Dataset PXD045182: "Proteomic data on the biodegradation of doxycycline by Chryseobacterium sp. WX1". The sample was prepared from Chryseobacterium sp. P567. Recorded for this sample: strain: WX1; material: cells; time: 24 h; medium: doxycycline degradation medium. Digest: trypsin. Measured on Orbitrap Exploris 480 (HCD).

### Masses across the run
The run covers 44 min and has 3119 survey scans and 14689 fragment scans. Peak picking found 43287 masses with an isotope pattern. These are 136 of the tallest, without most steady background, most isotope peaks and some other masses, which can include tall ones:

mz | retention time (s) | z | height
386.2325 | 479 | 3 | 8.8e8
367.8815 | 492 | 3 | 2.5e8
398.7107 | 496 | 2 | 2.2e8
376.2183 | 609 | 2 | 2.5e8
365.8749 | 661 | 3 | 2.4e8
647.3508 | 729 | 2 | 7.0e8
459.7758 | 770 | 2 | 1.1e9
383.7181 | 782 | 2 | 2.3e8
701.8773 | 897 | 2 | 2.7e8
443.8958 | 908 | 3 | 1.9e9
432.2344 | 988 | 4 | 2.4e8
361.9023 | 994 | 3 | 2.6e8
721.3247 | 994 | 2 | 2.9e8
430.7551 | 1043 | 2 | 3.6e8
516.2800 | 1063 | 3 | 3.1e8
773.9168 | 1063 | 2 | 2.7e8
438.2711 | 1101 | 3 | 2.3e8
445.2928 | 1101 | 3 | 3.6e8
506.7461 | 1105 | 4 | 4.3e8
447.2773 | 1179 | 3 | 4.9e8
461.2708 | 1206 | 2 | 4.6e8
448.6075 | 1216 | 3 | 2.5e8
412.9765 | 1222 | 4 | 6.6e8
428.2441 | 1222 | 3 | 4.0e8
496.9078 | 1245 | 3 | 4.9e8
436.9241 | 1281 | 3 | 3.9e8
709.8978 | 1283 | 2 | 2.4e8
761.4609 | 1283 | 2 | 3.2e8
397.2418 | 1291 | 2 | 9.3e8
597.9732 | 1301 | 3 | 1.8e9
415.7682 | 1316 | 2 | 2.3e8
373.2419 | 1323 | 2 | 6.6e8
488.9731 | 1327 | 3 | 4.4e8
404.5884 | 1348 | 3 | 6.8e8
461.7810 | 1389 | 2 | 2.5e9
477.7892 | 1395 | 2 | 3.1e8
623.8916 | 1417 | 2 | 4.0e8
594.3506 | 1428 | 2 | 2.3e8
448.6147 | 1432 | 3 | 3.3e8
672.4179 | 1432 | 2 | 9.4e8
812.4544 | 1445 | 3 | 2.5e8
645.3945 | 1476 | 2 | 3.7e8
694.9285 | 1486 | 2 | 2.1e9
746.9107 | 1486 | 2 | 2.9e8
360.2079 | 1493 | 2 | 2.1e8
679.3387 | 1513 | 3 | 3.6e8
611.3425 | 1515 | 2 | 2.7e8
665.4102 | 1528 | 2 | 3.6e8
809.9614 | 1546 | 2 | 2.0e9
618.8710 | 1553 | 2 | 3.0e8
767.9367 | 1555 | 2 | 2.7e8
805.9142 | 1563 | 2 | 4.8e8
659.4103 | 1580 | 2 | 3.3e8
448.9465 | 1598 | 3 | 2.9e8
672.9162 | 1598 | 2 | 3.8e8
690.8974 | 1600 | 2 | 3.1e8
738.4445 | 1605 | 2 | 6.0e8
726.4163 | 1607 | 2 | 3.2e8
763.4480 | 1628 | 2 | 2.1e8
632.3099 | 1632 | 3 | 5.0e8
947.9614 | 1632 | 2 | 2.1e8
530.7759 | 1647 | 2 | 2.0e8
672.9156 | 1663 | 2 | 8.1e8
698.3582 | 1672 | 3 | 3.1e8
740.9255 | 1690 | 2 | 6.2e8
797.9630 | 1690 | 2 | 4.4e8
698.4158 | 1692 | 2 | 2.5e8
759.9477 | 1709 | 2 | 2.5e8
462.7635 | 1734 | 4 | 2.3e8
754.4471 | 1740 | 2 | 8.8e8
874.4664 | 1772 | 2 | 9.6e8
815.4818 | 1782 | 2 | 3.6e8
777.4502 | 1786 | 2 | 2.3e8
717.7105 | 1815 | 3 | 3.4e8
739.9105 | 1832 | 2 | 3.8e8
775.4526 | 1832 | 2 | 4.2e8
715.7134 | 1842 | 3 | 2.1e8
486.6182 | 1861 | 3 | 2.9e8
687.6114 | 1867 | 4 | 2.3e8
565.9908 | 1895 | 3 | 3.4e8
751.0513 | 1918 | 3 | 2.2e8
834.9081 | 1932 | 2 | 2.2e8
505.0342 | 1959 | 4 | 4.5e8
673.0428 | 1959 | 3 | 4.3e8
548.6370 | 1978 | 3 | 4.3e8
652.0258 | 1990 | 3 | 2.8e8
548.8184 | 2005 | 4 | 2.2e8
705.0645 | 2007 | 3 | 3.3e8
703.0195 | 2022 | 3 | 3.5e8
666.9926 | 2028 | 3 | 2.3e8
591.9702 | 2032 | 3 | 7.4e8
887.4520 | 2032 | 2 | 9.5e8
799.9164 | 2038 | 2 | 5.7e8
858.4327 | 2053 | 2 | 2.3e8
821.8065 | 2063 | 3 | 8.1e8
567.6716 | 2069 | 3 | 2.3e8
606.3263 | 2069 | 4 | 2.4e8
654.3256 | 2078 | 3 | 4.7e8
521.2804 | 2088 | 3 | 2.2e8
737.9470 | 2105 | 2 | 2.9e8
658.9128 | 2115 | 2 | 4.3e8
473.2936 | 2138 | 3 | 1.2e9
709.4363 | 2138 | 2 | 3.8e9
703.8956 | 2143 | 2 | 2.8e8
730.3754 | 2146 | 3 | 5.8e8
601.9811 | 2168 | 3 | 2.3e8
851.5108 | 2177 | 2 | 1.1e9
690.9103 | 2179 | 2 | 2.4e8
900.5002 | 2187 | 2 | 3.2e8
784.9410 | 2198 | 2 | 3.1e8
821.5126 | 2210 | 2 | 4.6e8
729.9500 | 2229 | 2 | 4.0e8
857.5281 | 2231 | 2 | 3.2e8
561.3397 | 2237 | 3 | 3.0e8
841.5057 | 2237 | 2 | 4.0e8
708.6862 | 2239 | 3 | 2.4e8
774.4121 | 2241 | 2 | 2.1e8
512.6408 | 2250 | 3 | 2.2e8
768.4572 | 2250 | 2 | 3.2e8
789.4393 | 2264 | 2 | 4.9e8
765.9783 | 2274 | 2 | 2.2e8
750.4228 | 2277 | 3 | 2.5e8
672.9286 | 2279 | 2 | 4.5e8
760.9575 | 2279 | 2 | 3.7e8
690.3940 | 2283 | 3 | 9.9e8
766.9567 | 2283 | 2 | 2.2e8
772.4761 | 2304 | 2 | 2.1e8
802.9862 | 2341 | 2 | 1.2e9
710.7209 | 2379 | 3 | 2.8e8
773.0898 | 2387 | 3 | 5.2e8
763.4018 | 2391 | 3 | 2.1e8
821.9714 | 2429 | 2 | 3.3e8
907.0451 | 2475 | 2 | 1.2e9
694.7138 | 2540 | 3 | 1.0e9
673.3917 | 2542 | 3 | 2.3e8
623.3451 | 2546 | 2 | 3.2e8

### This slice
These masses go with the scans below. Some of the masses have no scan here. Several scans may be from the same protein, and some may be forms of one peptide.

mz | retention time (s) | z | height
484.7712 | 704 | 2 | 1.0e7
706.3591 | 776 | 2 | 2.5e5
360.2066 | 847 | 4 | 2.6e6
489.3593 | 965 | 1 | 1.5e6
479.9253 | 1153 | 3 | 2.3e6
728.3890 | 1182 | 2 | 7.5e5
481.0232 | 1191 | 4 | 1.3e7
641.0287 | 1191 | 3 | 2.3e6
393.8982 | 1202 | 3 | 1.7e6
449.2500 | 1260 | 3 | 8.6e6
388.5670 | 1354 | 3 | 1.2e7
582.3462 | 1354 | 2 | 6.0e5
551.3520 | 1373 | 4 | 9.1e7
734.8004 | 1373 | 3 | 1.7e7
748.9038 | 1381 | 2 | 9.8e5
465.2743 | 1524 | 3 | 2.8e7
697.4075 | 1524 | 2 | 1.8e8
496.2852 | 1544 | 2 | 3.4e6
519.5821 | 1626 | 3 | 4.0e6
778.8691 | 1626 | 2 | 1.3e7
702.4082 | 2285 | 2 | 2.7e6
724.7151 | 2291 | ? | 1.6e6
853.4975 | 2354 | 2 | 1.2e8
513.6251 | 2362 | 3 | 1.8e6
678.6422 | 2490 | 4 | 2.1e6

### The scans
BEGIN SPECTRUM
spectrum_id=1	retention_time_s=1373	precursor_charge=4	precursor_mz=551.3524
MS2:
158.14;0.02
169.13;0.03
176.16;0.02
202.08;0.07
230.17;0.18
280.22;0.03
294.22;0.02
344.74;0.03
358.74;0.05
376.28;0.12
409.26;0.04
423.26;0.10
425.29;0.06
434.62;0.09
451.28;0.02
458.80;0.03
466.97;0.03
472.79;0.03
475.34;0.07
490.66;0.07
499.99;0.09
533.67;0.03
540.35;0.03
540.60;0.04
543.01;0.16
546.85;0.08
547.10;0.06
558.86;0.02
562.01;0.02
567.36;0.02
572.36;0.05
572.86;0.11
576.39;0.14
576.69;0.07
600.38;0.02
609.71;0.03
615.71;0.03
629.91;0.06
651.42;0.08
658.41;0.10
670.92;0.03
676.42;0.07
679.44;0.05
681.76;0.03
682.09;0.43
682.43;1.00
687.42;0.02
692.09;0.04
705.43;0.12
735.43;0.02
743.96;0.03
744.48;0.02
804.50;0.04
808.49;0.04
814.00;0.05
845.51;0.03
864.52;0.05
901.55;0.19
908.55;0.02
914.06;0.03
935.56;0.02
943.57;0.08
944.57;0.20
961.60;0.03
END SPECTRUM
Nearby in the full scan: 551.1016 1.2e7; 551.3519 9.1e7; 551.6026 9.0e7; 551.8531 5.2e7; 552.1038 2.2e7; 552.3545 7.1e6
Suggested sequence: (tmt)-K(tmt)EEVK(tmt)PVETVK(tmt)
How sure: secure
Explained peaks: tag ion (230.17); b1²⁺ (294.22); b2²⁺ (358.74); y1 (376.28); b3²⁺ (423.26); b5³⁺ (434.62); y6²⁺ (451.28); b6³⁺ (466.97); b4²⁺ (472.79); y2 (475.34); b7³⁺ (499.99); b8³⁺ (543.01); precursor-H2O⁴⁺ (546.85); precursor-NH3⁴⁺ (547.10); y3 (576.39); b9³⁺ (576.69); b10³⁺ (609.71); y7²⁺ (629.91); b5²⁺ (651.42); y8²⁺ (679.44); y4-H2O (687.42); y4 (705.43); y9²⁺ (743.96); y5 (804.50); y10²⁺ (808.49); b8²⁺ (814.00); b3 (845.51); b9²⁺ (864.52); y6 (901.55); b10²⁺ (914.06); b4 (944.57)

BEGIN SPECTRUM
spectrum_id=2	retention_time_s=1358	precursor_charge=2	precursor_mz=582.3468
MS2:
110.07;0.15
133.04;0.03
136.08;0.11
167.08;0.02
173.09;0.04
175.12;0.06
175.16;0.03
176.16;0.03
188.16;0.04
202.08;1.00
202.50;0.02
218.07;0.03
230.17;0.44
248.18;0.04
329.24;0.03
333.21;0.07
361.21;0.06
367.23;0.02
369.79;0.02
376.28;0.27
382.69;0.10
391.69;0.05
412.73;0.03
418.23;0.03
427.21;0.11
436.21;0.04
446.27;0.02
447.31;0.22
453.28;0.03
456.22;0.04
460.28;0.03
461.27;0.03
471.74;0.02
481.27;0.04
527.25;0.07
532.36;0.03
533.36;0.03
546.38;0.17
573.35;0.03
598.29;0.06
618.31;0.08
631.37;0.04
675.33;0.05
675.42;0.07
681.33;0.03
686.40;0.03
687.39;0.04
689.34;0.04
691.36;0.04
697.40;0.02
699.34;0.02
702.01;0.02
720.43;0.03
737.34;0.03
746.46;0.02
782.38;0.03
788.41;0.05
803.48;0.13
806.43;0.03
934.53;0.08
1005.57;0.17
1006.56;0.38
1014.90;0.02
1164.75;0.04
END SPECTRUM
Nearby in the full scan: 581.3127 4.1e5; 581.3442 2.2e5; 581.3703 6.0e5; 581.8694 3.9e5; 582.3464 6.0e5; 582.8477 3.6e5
Suggested sequence: (tmt)-MGAEGIK(tmt)
How sure: secure
Explained peaks: tag ion (230.17); a1 (333.21); b1 (361.21); y1 (376.28); b2 (418.23); a3 (461.27); y3 (546.38); b4 (618.31); b5 (675.33); y4 (675.42); y5 (746.46); b6 (788.41); y6 (803.48)

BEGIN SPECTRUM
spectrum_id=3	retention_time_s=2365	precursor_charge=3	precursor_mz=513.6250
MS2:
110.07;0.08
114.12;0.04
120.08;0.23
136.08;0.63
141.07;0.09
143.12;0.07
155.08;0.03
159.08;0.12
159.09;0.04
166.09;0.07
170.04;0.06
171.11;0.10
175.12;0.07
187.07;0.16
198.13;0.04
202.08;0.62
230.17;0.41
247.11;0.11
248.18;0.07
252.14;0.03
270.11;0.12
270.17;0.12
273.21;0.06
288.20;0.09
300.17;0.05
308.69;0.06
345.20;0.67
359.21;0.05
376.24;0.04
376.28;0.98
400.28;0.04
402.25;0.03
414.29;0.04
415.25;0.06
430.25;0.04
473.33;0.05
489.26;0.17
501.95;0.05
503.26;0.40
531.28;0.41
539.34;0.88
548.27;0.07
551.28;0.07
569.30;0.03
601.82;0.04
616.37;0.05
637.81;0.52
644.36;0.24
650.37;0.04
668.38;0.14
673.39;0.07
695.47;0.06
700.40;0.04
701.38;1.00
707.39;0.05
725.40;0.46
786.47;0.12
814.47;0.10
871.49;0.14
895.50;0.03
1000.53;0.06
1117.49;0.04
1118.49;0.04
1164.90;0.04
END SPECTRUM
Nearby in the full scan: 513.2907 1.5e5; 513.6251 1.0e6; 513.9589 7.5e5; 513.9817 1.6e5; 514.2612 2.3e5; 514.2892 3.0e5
Suggested sequence: (tmt)-N(deam)WLGLGEYK(tmt)
How sure: secure
Explained peaks: imm. Y (136.08); LG-CO internal (143.12); GE-CO internal (159.08); imm. W (159.09); LG internal (171.11); GE internal (187.07); tag ion (230.17); y2²⁺ (270.17); b1 (345.20); y1 (376.28); b2 (531.28); y2 (539.34); a3 (616.37); b3 (644.36); y3-H2O (650.37); y3 (668.38); a4 (673.39); b4 (701.38); y4-H2O (707.39); y4 (725.40); a5 (786.47); b5 (814.47); b6 (871.49); y6 (895.50); b7 (1000.53)

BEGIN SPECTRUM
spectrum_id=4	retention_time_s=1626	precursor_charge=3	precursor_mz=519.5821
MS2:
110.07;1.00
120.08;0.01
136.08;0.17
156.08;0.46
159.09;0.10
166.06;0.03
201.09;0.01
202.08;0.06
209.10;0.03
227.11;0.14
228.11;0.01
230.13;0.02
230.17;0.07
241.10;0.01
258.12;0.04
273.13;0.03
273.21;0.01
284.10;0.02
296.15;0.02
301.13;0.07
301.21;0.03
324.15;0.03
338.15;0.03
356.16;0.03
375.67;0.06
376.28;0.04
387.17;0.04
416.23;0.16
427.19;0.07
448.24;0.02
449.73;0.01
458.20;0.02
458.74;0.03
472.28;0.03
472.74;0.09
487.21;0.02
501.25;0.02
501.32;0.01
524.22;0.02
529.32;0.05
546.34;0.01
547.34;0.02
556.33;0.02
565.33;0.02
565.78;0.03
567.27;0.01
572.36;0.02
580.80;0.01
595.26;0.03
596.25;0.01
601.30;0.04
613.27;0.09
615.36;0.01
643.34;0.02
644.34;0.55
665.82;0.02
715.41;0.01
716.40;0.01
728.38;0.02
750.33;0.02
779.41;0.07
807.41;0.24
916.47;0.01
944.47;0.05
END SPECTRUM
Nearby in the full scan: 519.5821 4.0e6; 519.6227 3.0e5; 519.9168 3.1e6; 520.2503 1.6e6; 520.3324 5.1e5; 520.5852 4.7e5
Suggested sequence: (tmt)-ADIDYHWAEAH
How sure: secure
Explained peaks: imm. H (110.07); imm. Y (136.08); y1 (156.08); imm. W (159.09); AE internal (201.09); y2-H2O (209.10); y2 (227.11); WA-CO internal (230.13); tag ion (230.17); WA internal (258.12); YH-CO internal (273.13); a1 (273.21); HW-CO internal (296.15); YH internal (301.13); b1 (301.21); HW internal (324.15); y3-H2O (338.15); y3 (356.16); y6²⁺ (375.67); WAE internal (387.17); b2 (416.23); y4 (427.19); WAEA internal (458.20); b6²⁺ (472.74); YHW internal (487.21); a3 (501.32); HWAE internal (524.22); b3 (529.32); b7²⁺ (565.78); y5-H2O (595.26); b8²⁺ (601.30); y5 (613.27); b4 (644.34); b9²⁺ (665.82); y6 (750.33); a5 (779.41); b5 (807.41); a6 (916.47); b6 (944.47)

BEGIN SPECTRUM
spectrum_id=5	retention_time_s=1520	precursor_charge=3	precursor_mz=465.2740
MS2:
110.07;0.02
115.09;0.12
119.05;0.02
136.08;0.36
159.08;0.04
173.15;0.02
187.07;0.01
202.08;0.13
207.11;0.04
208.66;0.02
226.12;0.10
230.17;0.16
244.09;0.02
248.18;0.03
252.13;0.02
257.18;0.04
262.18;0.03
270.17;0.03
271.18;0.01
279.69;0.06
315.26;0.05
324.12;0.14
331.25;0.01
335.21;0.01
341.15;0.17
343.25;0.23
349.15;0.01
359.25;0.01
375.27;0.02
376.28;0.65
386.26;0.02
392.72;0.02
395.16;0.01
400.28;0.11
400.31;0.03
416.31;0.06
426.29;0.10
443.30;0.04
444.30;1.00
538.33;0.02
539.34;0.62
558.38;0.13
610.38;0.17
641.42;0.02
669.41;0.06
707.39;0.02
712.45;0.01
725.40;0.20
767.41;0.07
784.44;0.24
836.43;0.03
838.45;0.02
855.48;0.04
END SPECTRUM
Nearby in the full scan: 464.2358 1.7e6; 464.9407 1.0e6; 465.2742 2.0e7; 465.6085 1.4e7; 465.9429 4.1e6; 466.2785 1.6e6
Suggested sequence: (tmt)-LTPQDAYK(tmt)
How sure: secure
Explained peaks: imm. Y (136.08); DA-CO internal (159.08); DA internal (187.07); PQ internal (226.12); tag ion (230.17); QD internal (244.09); y2²⁺ (270.17); a1 (315.26); PQD internal (341.15); b1 (343.25); y1-NH3 (359.25); y1 (376.28); a2 (416.31); b2-H2O (426.29); b2 (444.30); y2 (539.34); y3 (610.38); a4 (641.42); b4 (669.41); y4-H2O (707.39); y4 (725.40); b5-NH3 (767.41); b5 (784.44); y5-NH3 (836.43); b6-NH3 (838.45); b6 (855.48)

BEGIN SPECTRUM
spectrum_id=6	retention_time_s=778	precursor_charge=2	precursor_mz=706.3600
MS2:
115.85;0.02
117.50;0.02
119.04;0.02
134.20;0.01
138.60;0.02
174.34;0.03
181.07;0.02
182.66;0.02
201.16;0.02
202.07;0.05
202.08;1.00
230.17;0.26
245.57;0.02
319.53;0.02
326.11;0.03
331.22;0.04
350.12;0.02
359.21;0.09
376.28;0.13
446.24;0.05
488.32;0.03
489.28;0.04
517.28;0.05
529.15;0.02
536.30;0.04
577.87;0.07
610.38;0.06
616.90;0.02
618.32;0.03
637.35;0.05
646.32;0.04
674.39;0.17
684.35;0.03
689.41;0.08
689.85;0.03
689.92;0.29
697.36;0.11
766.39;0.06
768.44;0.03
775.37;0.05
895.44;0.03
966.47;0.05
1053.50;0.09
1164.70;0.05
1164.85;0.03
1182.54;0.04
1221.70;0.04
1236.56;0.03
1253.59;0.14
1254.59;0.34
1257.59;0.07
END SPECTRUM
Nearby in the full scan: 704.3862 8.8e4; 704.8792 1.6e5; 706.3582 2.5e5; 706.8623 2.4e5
Suggested sequence: (tmt)-ESAEETC(cam)K(tmt)
How sure: secure
Explained peaks: tag ion (230.17); a1 (331.22); b1 (359.21); y1 (376.28); b2 (446.24); a3 (489.28); b3 (517.28); y2 (536.30); a4 (618.32); y3 (637.35); b4 (646.32); precursor-H2O²⁺ (697.36); y4 (766.39); b5 (775.37); y5 (895.44); y6 (966.47); y7 (1053.50)

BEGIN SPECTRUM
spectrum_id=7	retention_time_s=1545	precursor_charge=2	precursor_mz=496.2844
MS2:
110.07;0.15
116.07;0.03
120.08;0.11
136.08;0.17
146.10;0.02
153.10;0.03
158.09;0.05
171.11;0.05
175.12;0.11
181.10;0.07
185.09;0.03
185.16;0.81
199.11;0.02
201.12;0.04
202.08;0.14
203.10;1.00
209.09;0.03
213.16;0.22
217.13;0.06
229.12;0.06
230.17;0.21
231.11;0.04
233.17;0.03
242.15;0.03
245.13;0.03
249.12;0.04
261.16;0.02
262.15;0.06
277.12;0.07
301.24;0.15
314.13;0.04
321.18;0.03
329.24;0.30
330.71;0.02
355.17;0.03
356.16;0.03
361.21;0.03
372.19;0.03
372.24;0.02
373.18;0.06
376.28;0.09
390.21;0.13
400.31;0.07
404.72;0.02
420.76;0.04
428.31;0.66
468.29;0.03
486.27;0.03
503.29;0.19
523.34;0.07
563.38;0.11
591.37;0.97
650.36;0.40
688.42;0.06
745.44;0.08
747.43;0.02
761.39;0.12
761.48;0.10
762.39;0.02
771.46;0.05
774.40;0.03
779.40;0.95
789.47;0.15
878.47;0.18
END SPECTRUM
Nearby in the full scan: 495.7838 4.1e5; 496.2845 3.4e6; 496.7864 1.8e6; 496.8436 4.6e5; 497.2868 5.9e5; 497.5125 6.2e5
Suggested sequence: LVEFLQSR
How sure: secure
Explained peaks: imm. F (120.08); y1-NH3 (158.09); y1 (175.12); a2 (185.16); b2 (213.16); y2-NH3 (245.13); y2 (262.15); y3-NH3 (373.18); y3 (390.21); y4-NH3 (486.27); y4 (503.29); y5 (650.36); y6-H2O (761.39); y6-NH3 (762.39); y6 (779.40); y7 (878.47)

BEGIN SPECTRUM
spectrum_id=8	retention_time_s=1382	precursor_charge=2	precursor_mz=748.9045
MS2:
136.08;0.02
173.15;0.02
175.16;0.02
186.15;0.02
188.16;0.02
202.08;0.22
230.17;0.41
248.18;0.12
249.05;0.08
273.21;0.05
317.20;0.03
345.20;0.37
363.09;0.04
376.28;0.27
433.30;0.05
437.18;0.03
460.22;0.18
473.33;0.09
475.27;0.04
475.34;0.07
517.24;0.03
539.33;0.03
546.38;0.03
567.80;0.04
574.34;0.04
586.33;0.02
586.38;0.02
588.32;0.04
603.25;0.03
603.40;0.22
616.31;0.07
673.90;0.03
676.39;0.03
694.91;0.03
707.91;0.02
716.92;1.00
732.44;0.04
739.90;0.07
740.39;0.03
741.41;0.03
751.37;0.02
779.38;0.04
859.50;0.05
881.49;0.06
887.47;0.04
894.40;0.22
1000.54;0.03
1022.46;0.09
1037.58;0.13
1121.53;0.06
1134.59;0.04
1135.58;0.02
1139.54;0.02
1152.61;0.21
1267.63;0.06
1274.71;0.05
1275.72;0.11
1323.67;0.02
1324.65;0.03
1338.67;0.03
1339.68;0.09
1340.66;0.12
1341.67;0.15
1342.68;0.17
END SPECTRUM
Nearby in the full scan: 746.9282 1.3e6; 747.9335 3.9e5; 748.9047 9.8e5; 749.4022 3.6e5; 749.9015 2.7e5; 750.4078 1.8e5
Suggested sequence: (tmt)-N(deam)N(deam)GVYDQVK(tmt)
How sure: secure
Explained peaks: imm. Y (136.08); tag ion (230.17); a1 (317.20); b1 (345.20); y1 (376.28); b2 (460.22); y2 (475.34); b3 (517.24); y8-H2O²⁺ (567.80); y3-NH3 (586.38); a4 (588.32); y3 (603.40); b4 (616.31); precursor-H2O²⁺ (739.90); precursor-NH3²⁺ (740.39); b5 (779.38); y5 (881.49); b6 (894.40); b7 (1022.46); y7 (1037.58); b8 (1121.53); y8-H2O (1134.59); y8-NH3 (1135.58); y8 (1152.61)

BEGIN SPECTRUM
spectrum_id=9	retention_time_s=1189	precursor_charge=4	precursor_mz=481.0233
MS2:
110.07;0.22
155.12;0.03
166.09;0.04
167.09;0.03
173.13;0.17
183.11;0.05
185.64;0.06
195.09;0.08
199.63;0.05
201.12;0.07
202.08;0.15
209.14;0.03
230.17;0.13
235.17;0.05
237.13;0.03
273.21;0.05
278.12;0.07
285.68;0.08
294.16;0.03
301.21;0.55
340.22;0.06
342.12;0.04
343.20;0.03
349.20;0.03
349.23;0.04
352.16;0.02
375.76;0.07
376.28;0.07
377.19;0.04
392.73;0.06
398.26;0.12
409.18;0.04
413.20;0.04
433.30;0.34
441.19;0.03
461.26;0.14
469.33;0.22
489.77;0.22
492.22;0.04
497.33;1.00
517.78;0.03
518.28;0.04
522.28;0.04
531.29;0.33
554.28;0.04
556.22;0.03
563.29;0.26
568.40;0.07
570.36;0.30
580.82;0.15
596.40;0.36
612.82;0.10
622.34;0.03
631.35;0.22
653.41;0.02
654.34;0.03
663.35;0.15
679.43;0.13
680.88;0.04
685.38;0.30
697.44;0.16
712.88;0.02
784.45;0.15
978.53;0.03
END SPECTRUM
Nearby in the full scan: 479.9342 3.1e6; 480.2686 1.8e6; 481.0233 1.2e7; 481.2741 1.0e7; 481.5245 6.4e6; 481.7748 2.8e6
Suggested sequence: (tmt)-APVVTVM(ox)GHVDHGK(tmt)
How sure: secure
Explained peaks: imm. H (110.07); GH-CO internal (167.09); VT-CO internal (173.13); VT-H2O internal (183.11); GH internal (195.09); VT internal (201.12); HV-CO internal (209.14); tag ion (230.17); HV internal (237.13); a1 (273.21); y3²⁺ (285.68); GHV internal (294.16); b1 (301.21); M(ox)GH internal (342.12); y4²⁺ (343.20); HVD internal (352.16); y1 (376.28); y5²⁺ (392.73); b2 (398.26); GHVD internal (409.18); y2 (433.30); VM(ox)GH internal (441.19); y6²⁺ (461.26); a3 (469.33); y7²⁺ (489.77); b3 (497.33); y8-CH4SO²⁺ (531.29); y8-H2O²⁺ (554.28); y8²⁺ (563.29); a4 (568.40); y3 (570.36); y9-CH4SO²⁺ (580.82); b4 (596.40); y9²⁺ (612.82); y10-CH4SO²⁺ (631.35); y10-H2O²⁺ (654.34); y10²⁺ (663.35); b5-H2O (679.43); y11-CH4SO²⁺ (680.88); y4 (685.38); b5 (697.44); y11²⁺ (712.88); y5 (784.45); y7 (978.53)

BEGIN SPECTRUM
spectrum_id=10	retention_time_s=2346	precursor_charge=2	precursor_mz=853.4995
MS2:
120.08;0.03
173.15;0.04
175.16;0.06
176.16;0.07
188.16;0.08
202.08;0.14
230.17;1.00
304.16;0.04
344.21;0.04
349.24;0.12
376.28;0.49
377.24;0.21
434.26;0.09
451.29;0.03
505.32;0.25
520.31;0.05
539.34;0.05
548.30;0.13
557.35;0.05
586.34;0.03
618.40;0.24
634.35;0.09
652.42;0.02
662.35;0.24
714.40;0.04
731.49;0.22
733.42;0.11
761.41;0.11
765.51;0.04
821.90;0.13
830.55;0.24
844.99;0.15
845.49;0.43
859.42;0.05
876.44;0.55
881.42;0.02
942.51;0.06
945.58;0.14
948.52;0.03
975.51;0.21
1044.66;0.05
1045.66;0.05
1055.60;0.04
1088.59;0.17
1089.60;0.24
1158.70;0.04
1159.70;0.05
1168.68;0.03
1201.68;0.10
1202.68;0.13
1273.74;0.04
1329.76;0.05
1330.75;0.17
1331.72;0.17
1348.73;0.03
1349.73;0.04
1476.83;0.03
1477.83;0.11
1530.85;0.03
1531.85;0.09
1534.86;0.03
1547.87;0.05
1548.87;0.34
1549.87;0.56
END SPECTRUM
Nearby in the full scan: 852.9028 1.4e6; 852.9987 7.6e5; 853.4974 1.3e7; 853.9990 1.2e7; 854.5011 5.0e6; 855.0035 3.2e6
Suggested sequence: (tmt)-FGNNVDVLLEK(tmt)
How sure: secure
Explained peaks: imm. F (120.08); tag ion (230.17); a1 (349.24); y1 (376.28); b1 (377.24); b2 (434.26); y2 (505.32); a3 (520.31); b3 (548.30); y3 (618.40); a4 (634.35); b4 (662.35); y4 (731.49); a5 (733.42); b5 (761.41); y5 (830.55); precursor-NH3²⁺ (844.99); b6-NH3 (859.42); b6 (876.44); y6 (945.58); b7 (975.51); y7 (1044.66); y7+i (1045.66); b8 (1088.59); y8 (1158.70); y8+i (1159.70); b9 (1201.68); b9+i (1202.68); y10 (1329.76)

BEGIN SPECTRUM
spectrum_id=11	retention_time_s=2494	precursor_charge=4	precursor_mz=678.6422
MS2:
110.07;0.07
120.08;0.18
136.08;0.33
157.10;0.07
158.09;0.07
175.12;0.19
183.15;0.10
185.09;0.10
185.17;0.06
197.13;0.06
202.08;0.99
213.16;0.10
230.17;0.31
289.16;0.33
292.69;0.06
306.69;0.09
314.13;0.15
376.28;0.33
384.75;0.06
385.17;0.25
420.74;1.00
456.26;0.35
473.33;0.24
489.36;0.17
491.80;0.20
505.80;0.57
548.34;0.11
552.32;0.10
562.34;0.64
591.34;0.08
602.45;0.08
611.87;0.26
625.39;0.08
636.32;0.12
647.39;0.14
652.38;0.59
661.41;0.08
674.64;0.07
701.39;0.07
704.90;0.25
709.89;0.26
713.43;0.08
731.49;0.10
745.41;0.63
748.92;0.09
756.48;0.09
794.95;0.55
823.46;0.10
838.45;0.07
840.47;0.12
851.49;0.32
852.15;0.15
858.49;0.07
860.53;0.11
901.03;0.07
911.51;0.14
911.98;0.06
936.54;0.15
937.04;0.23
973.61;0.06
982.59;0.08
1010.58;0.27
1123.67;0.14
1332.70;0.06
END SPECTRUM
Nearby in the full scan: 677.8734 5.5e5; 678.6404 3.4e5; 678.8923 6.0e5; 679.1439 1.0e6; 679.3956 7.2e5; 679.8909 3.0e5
Suggested sequence: (tmt)-RPELDAVLVADSISK(tmt)QIENR
How sure: secure
Explained peaks: y1-NH3 (158.09); y1 (175.12); VL-CO internal (185.17); VL internal (213.16); tag ion (230.17); y2 (289.16); b3²⁺ (306.69); b5²⁺ (420.74); b6²⁺ (456.26); b7²⁺ (505.80); y7²⁺ (552.32); b8²⁺ (562.34); b9²⁺ (611.87); b10²⁺ (647.39); y9²⁺ (652.38); b11²⁺ (704.90); y10²⁺ (709.89); y11²⁺ (745.41); y12²⁺ (794.95); b5-NH3 (823.46); b5 (840.47); y13²⁺ (851.49); y14²⁺ (901.03); b6 (911.51); y15²⁺ (936.54); y15²⁺+i (937.04); a7 (982.59); b7 (1010.58); b8 (1123.67)

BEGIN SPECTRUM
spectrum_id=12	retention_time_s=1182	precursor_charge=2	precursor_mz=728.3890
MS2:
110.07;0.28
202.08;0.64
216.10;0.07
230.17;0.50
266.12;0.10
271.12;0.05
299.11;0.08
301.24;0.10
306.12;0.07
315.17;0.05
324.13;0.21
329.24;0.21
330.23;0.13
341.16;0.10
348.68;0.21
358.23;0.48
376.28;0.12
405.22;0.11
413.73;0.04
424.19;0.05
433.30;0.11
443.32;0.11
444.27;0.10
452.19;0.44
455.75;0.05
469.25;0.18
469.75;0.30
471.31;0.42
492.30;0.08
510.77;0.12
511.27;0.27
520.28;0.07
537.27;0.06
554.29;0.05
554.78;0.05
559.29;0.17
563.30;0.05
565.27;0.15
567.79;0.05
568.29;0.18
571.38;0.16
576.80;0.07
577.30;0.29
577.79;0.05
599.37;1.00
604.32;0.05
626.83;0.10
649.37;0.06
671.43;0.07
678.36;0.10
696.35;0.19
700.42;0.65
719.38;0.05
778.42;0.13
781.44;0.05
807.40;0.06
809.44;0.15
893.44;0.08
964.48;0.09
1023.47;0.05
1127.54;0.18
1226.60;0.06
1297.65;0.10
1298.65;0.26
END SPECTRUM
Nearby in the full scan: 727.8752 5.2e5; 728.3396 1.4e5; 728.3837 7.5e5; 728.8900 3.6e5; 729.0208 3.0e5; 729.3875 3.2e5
Suggested sequence: (tmt)-VYADESEGK(tmt)
How sure: probable
Explained peaks: tag ion (230.17); a1 (301.24); b1 (329.24); y1 (376.28); y2 (433.30); b2 (492.30); y4 (649.37); b4 (678.36); precursor-H2O²⁺ (719.38); y5 (778.42); b5 (807.40); y6 (893.44); y7 (964.48); b7 (1023.47); y8 (1127.54)

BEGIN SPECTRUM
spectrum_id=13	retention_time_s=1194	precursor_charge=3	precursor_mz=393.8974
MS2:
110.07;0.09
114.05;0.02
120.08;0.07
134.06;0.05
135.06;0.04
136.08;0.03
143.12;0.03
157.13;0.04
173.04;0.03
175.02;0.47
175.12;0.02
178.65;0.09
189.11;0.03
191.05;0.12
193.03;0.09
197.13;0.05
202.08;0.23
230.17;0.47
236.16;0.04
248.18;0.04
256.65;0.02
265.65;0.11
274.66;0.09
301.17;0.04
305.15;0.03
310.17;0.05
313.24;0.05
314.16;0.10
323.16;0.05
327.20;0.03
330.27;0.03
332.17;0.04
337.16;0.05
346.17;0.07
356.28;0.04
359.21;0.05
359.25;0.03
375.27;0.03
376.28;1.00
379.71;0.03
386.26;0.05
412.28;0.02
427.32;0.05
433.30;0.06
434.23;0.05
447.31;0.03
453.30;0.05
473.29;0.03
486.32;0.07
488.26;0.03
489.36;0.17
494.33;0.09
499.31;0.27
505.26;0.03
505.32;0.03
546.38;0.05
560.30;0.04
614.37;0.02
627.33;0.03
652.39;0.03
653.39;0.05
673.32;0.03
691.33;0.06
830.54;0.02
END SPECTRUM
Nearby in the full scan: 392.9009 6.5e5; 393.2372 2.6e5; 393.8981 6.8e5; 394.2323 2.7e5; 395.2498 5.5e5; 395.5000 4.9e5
Relative to scan 2, this peptide measures about 15.99 Da heavier. Recurring here: scan 2's y1 and y3. Moved by the same mass: scan 2's b2 to 434.23, b5 to 691.33.
Suggested sequence: (tmt)-M(ox)GAEGIK(tmt)
How sure: secure
Explained peaks: tag ion (230.17); y1-NH3 (359.25); y1 (376.28); b2 (434.23); y2 (489.36); b3 (505.26); y3 (546.38); b5-CH4SO (627.33); b5-H2O (673.32); b5 (691.33)

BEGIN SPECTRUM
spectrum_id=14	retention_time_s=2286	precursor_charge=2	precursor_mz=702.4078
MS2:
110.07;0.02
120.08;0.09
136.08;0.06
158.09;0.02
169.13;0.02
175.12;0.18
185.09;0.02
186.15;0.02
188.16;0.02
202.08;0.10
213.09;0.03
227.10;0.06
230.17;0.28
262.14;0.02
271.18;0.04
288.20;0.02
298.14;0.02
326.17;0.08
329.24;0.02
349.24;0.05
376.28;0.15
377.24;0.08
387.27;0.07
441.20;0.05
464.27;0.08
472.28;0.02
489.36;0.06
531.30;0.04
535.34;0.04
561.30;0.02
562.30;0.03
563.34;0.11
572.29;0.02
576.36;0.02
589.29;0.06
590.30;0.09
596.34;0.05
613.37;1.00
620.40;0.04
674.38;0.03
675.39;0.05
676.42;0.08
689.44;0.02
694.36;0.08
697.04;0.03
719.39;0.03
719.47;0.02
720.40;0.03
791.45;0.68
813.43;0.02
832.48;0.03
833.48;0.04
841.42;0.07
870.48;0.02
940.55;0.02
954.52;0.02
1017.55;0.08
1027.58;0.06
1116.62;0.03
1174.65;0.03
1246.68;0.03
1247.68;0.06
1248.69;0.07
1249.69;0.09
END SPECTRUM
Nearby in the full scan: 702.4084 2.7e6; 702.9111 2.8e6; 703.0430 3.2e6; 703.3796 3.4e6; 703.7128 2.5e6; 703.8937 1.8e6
Suggested sequence: (tmt)-FSVLDPEVIR
How sure: secure
Explained peaks: imm. F (120.08); y1-NH3 (158.09); y1 (175.12); DP-CO internal (185.09); DP internal (213.09); PE internal (227.10); tag ion (230.17); y2-NH3 (271.18); y2 (288.20); LDP internal (326.17); a1 (349.24); b1 (377.24); y3 (387.27); DPEV internal (441.20); b2 (464.27); a3 (535.34); b3 (563.34); y5-NH3 (596.34); y5 (613.37); b4 (676.42); b5 (791.45); y8 (940.55); b7 (1017.55); y9 (1027.58); b8 (1116.62)

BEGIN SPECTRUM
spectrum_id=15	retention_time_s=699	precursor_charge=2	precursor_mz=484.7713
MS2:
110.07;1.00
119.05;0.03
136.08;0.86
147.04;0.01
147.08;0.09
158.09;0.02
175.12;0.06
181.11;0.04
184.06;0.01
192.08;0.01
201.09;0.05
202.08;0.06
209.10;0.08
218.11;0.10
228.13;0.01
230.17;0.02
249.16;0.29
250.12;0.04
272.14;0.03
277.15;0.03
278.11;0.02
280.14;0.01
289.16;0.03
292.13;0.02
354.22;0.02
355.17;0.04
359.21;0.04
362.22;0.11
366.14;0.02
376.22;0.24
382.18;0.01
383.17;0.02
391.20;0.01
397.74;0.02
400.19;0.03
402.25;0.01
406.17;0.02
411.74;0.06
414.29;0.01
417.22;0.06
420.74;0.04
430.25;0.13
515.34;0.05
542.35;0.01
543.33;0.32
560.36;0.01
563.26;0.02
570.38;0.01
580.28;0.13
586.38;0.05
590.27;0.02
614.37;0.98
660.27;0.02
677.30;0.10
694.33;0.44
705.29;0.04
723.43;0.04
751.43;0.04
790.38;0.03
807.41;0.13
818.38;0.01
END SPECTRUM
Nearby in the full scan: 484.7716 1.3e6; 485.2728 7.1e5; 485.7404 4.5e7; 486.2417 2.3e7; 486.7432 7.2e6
Suggested sequence: (tmt)-EAIAHAQ
How sure: probable
Explained peaks: imm. H (110.07); y1 (147.08); AH-CO internal (181.11); y2-NH3 (201.09); AH internal (209.10); y2 (218.11); tag ion (230.17); AHA internal (280.14); y3 (355.17); b1 (359.21); b5²⁺ (376.22); a2 (402.25); b6²⁺ (411.74); b2 (430.25); a3 (515.34); b3 (543.33); a4 (586.38); b4 (614.37); a5 (723.43); b5 (751.43)

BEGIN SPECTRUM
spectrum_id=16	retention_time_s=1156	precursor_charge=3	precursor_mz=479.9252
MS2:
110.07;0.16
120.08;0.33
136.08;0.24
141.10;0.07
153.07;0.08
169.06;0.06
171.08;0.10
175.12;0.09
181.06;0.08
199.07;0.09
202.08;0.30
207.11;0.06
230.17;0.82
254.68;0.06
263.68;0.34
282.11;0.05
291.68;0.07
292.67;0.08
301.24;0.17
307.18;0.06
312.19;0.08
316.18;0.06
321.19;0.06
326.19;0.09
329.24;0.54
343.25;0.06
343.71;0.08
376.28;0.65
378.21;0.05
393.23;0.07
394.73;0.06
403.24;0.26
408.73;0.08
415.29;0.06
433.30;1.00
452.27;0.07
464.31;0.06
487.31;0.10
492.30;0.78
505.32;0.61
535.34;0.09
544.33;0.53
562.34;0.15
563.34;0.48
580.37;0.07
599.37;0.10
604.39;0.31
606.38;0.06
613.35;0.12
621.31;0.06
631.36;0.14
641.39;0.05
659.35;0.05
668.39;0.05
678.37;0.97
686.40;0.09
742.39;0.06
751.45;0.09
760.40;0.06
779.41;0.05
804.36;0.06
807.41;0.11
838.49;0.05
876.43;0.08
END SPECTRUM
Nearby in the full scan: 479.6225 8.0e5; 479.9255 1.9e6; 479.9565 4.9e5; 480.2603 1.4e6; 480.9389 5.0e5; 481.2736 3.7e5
Relative to scan 12, this peptide measures about 18.01 Da lighter. Recurring here: scan 12's b1, b2, b4, b5, y1 and y2. Moved by the same mass: that scan's y4 to 631.36, y5 to 760.40.
Suggested sequence: (tmt)-VYADES(-h2o)EGK(tmt)
How sure: probable
Explained peaks: imm. Y (136.08); ES(-h2o)-CO internal (171.08); ES(-h2o)-H2O internal (181.06); ES(-h2o) internal (199.07); tag ion (230.17); a1 (301.24); y4-H2O²⁺ (307.18); y4²⁺ (316.18); b1 (329.24); y1 (376.28); y2-H2O (415.29); y2 (433.30); a2 (464.31); b2 (492.30); a3 (535.34); y3-H2O (544.33); y3 (562.34); b3 (563.34); y4-H2O (613.35); y4 (631.36); b4 (678.37); y5-H2O (742.39); y5 (760.40); a5 (779.41); b5 (807.41); b6 (876.43)

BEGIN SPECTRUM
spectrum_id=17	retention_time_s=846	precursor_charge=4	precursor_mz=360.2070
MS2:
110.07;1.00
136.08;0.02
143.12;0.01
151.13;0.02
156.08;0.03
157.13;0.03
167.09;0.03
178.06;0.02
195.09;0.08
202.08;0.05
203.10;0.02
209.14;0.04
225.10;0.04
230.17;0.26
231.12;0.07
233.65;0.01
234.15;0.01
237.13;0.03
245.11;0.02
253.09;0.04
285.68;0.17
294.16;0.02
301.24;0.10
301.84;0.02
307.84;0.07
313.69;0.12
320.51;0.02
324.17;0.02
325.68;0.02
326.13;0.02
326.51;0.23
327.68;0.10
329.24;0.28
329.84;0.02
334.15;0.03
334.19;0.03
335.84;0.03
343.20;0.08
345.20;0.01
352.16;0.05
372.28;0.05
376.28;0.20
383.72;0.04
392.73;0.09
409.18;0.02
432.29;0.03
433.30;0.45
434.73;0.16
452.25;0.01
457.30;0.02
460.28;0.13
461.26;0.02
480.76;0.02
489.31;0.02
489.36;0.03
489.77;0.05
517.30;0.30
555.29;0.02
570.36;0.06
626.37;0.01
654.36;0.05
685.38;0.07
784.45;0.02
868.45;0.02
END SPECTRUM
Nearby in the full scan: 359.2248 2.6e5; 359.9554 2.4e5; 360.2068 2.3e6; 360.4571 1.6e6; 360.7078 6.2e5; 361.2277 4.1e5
Relative to scan 9, the neutral mass is about 483.27 Da lighter. The peaks in common include scan 9's y3, y3²⁺, y4, y4²⁺, y5, y5²⁺, y6²⁺ and y7²⁺.
Suggested sequence: (tmt)-VMGHVDHGK(tmt)
How sure: secure
Explained peaks: imm. H (110.07); GH-CO internal (167.09); GH internal (195.09); HV-CO internal (209.14); DH-CO internal (225.10); tag ion (230.17); HV internal (237.13); DH internal (253.09); y3²⁺ (285.68); GHV internal (294.16); a1 (301.24); y6³⁺ (307.84); MGH internal (326.13); b4²⁺ (327.68); b1 (329.24); y4-H2O²⁺ (334.19); b7³⁺ (335.84); y4²⁺ (343.20); HVD internal (352.16); y1 (376.28); y5-H2O²⁺ (383.72); y5²⁺ (392.73); GHVD internal (409.18); a2 (432.29); y2 (433.30); b6²⁺ (434.73); y6-H2O²⁺ (452.25); b2 (460.28); y6²⁺ (461.26); y7-H2O²⁺ (480.76); a3 (489.31); y7²⁺ (489.77); b3 (517.30); y8²⁺ (555.29); y3 (570.36); b4 (654.36); y4 (685.38); y5 (784.45); b6 (868.45)

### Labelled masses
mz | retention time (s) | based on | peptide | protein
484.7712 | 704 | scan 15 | (tmt)-EAIAHAQ | infB
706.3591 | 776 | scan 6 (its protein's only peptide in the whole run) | (tmt)-ESAEETC(cam)K(tmt) | NUDIX domain-containing protein (A0AAD1DVS2) (rests on one peptide)
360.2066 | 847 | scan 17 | (tmt)-VMGHVDHGK(tmt) | infB
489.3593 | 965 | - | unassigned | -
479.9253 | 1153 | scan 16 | (tmt)-VYADES(-h2o)EGK(tmt) | infB
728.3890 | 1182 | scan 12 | (tmt)-VYADESEGK(tmt) | infB
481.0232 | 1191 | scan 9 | (tmt)-APVVTVM(ox)GHVDHGK(tmt) | infB
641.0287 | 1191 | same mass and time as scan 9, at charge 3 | (tmt)-APVVTVM(ox)GHVDHGK(tmt) | infB
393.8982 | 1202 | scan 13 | (tmt)-M(ox)GAEGIK(tmt) | rpsC
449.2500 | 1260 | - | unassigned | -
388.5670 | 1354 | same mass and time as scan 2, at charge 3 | (tmt)-MGAEGIK(tmt) | rpsC
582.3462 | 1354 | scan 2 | (tmt)-MGAEGIK(tmt) | rpsC
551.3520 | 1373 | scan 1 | (tmt)-K(tmt)EEVK(tmt)PVETVK(tmt) | infB
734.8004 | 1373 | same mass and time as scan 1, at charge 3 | (tmt)-K(tmt)EEVK(tmt)PVETVK(tmt) | infB
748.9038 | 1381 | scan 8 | (tmt)-N(deam)N(deam)GVYDQVK(tmt) | Iron-containing alcohol dehydrogenase (A0A411DM07)
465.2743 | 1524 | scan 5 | (tmt)-LTPQDAYK(tmt) | Iron-containing alcohol dehydrogenase (A0A411DM07)
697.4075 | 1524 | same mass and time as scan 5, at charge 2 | (tmt)-LTPQDAYK(tmt) | Iron-containing alcohol dehydrogenase (A0A411DM07)
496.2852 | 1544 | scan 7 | LVEFLQSR | infB
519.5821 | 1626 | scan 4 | (tmt)-ADIDYHWAEAH | rpsC
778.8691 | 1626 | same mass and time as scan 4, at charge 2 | (tmt)-ADIDYHWAEAH | rpsC
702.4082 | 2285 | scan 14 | (tmt)-FSVLDPEVIR | Iron-containing alcohol dehydrogenase (A0A411DM07)
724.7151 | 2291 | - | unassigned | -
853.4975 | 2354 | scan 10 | (tmt)-FGNNVDVLLEK(tmt) | infB
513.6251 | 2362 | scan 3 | (tmt)-N(deam)WLGLGEYK(tmt) | Iron-containing alcohol dehydrogenase (A0A411DM07)
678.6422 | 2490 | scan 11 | (tmt)-RPELDAVLVADSISK(tmt)QIENR | rpsC

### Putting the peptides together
- Scans 1, 7, 9, 10, 12, 15, 16 and 17: 7 peptides of Translation initiation factor IF-2 (infB, A0A411DR33, Chryseobacterium indologenes). These scans cover residues 20-27, 180-190, 487-500, 578-584, 636-646 and 742-750 of its 989 residues.
- Scans 2, 4, 11 and 13: 3 peptides of Small ribosomal subunit protein uS3 (rpsC, A0A1Z3W7F5, Chryseobacterium indologenes). These scans cover residues 107-126, 143-149 and 179-189 of its 249 residues.
- Scans 3, 5, 8 and 14: 4 peptides of Iron-containing alcohol dehydrogenase (EU348_09480, A0A411DM07, Chryseobacterium indologenes). These scans cover residues 43-51, 171-180, 364-372 and 374-381 of its 387 residues.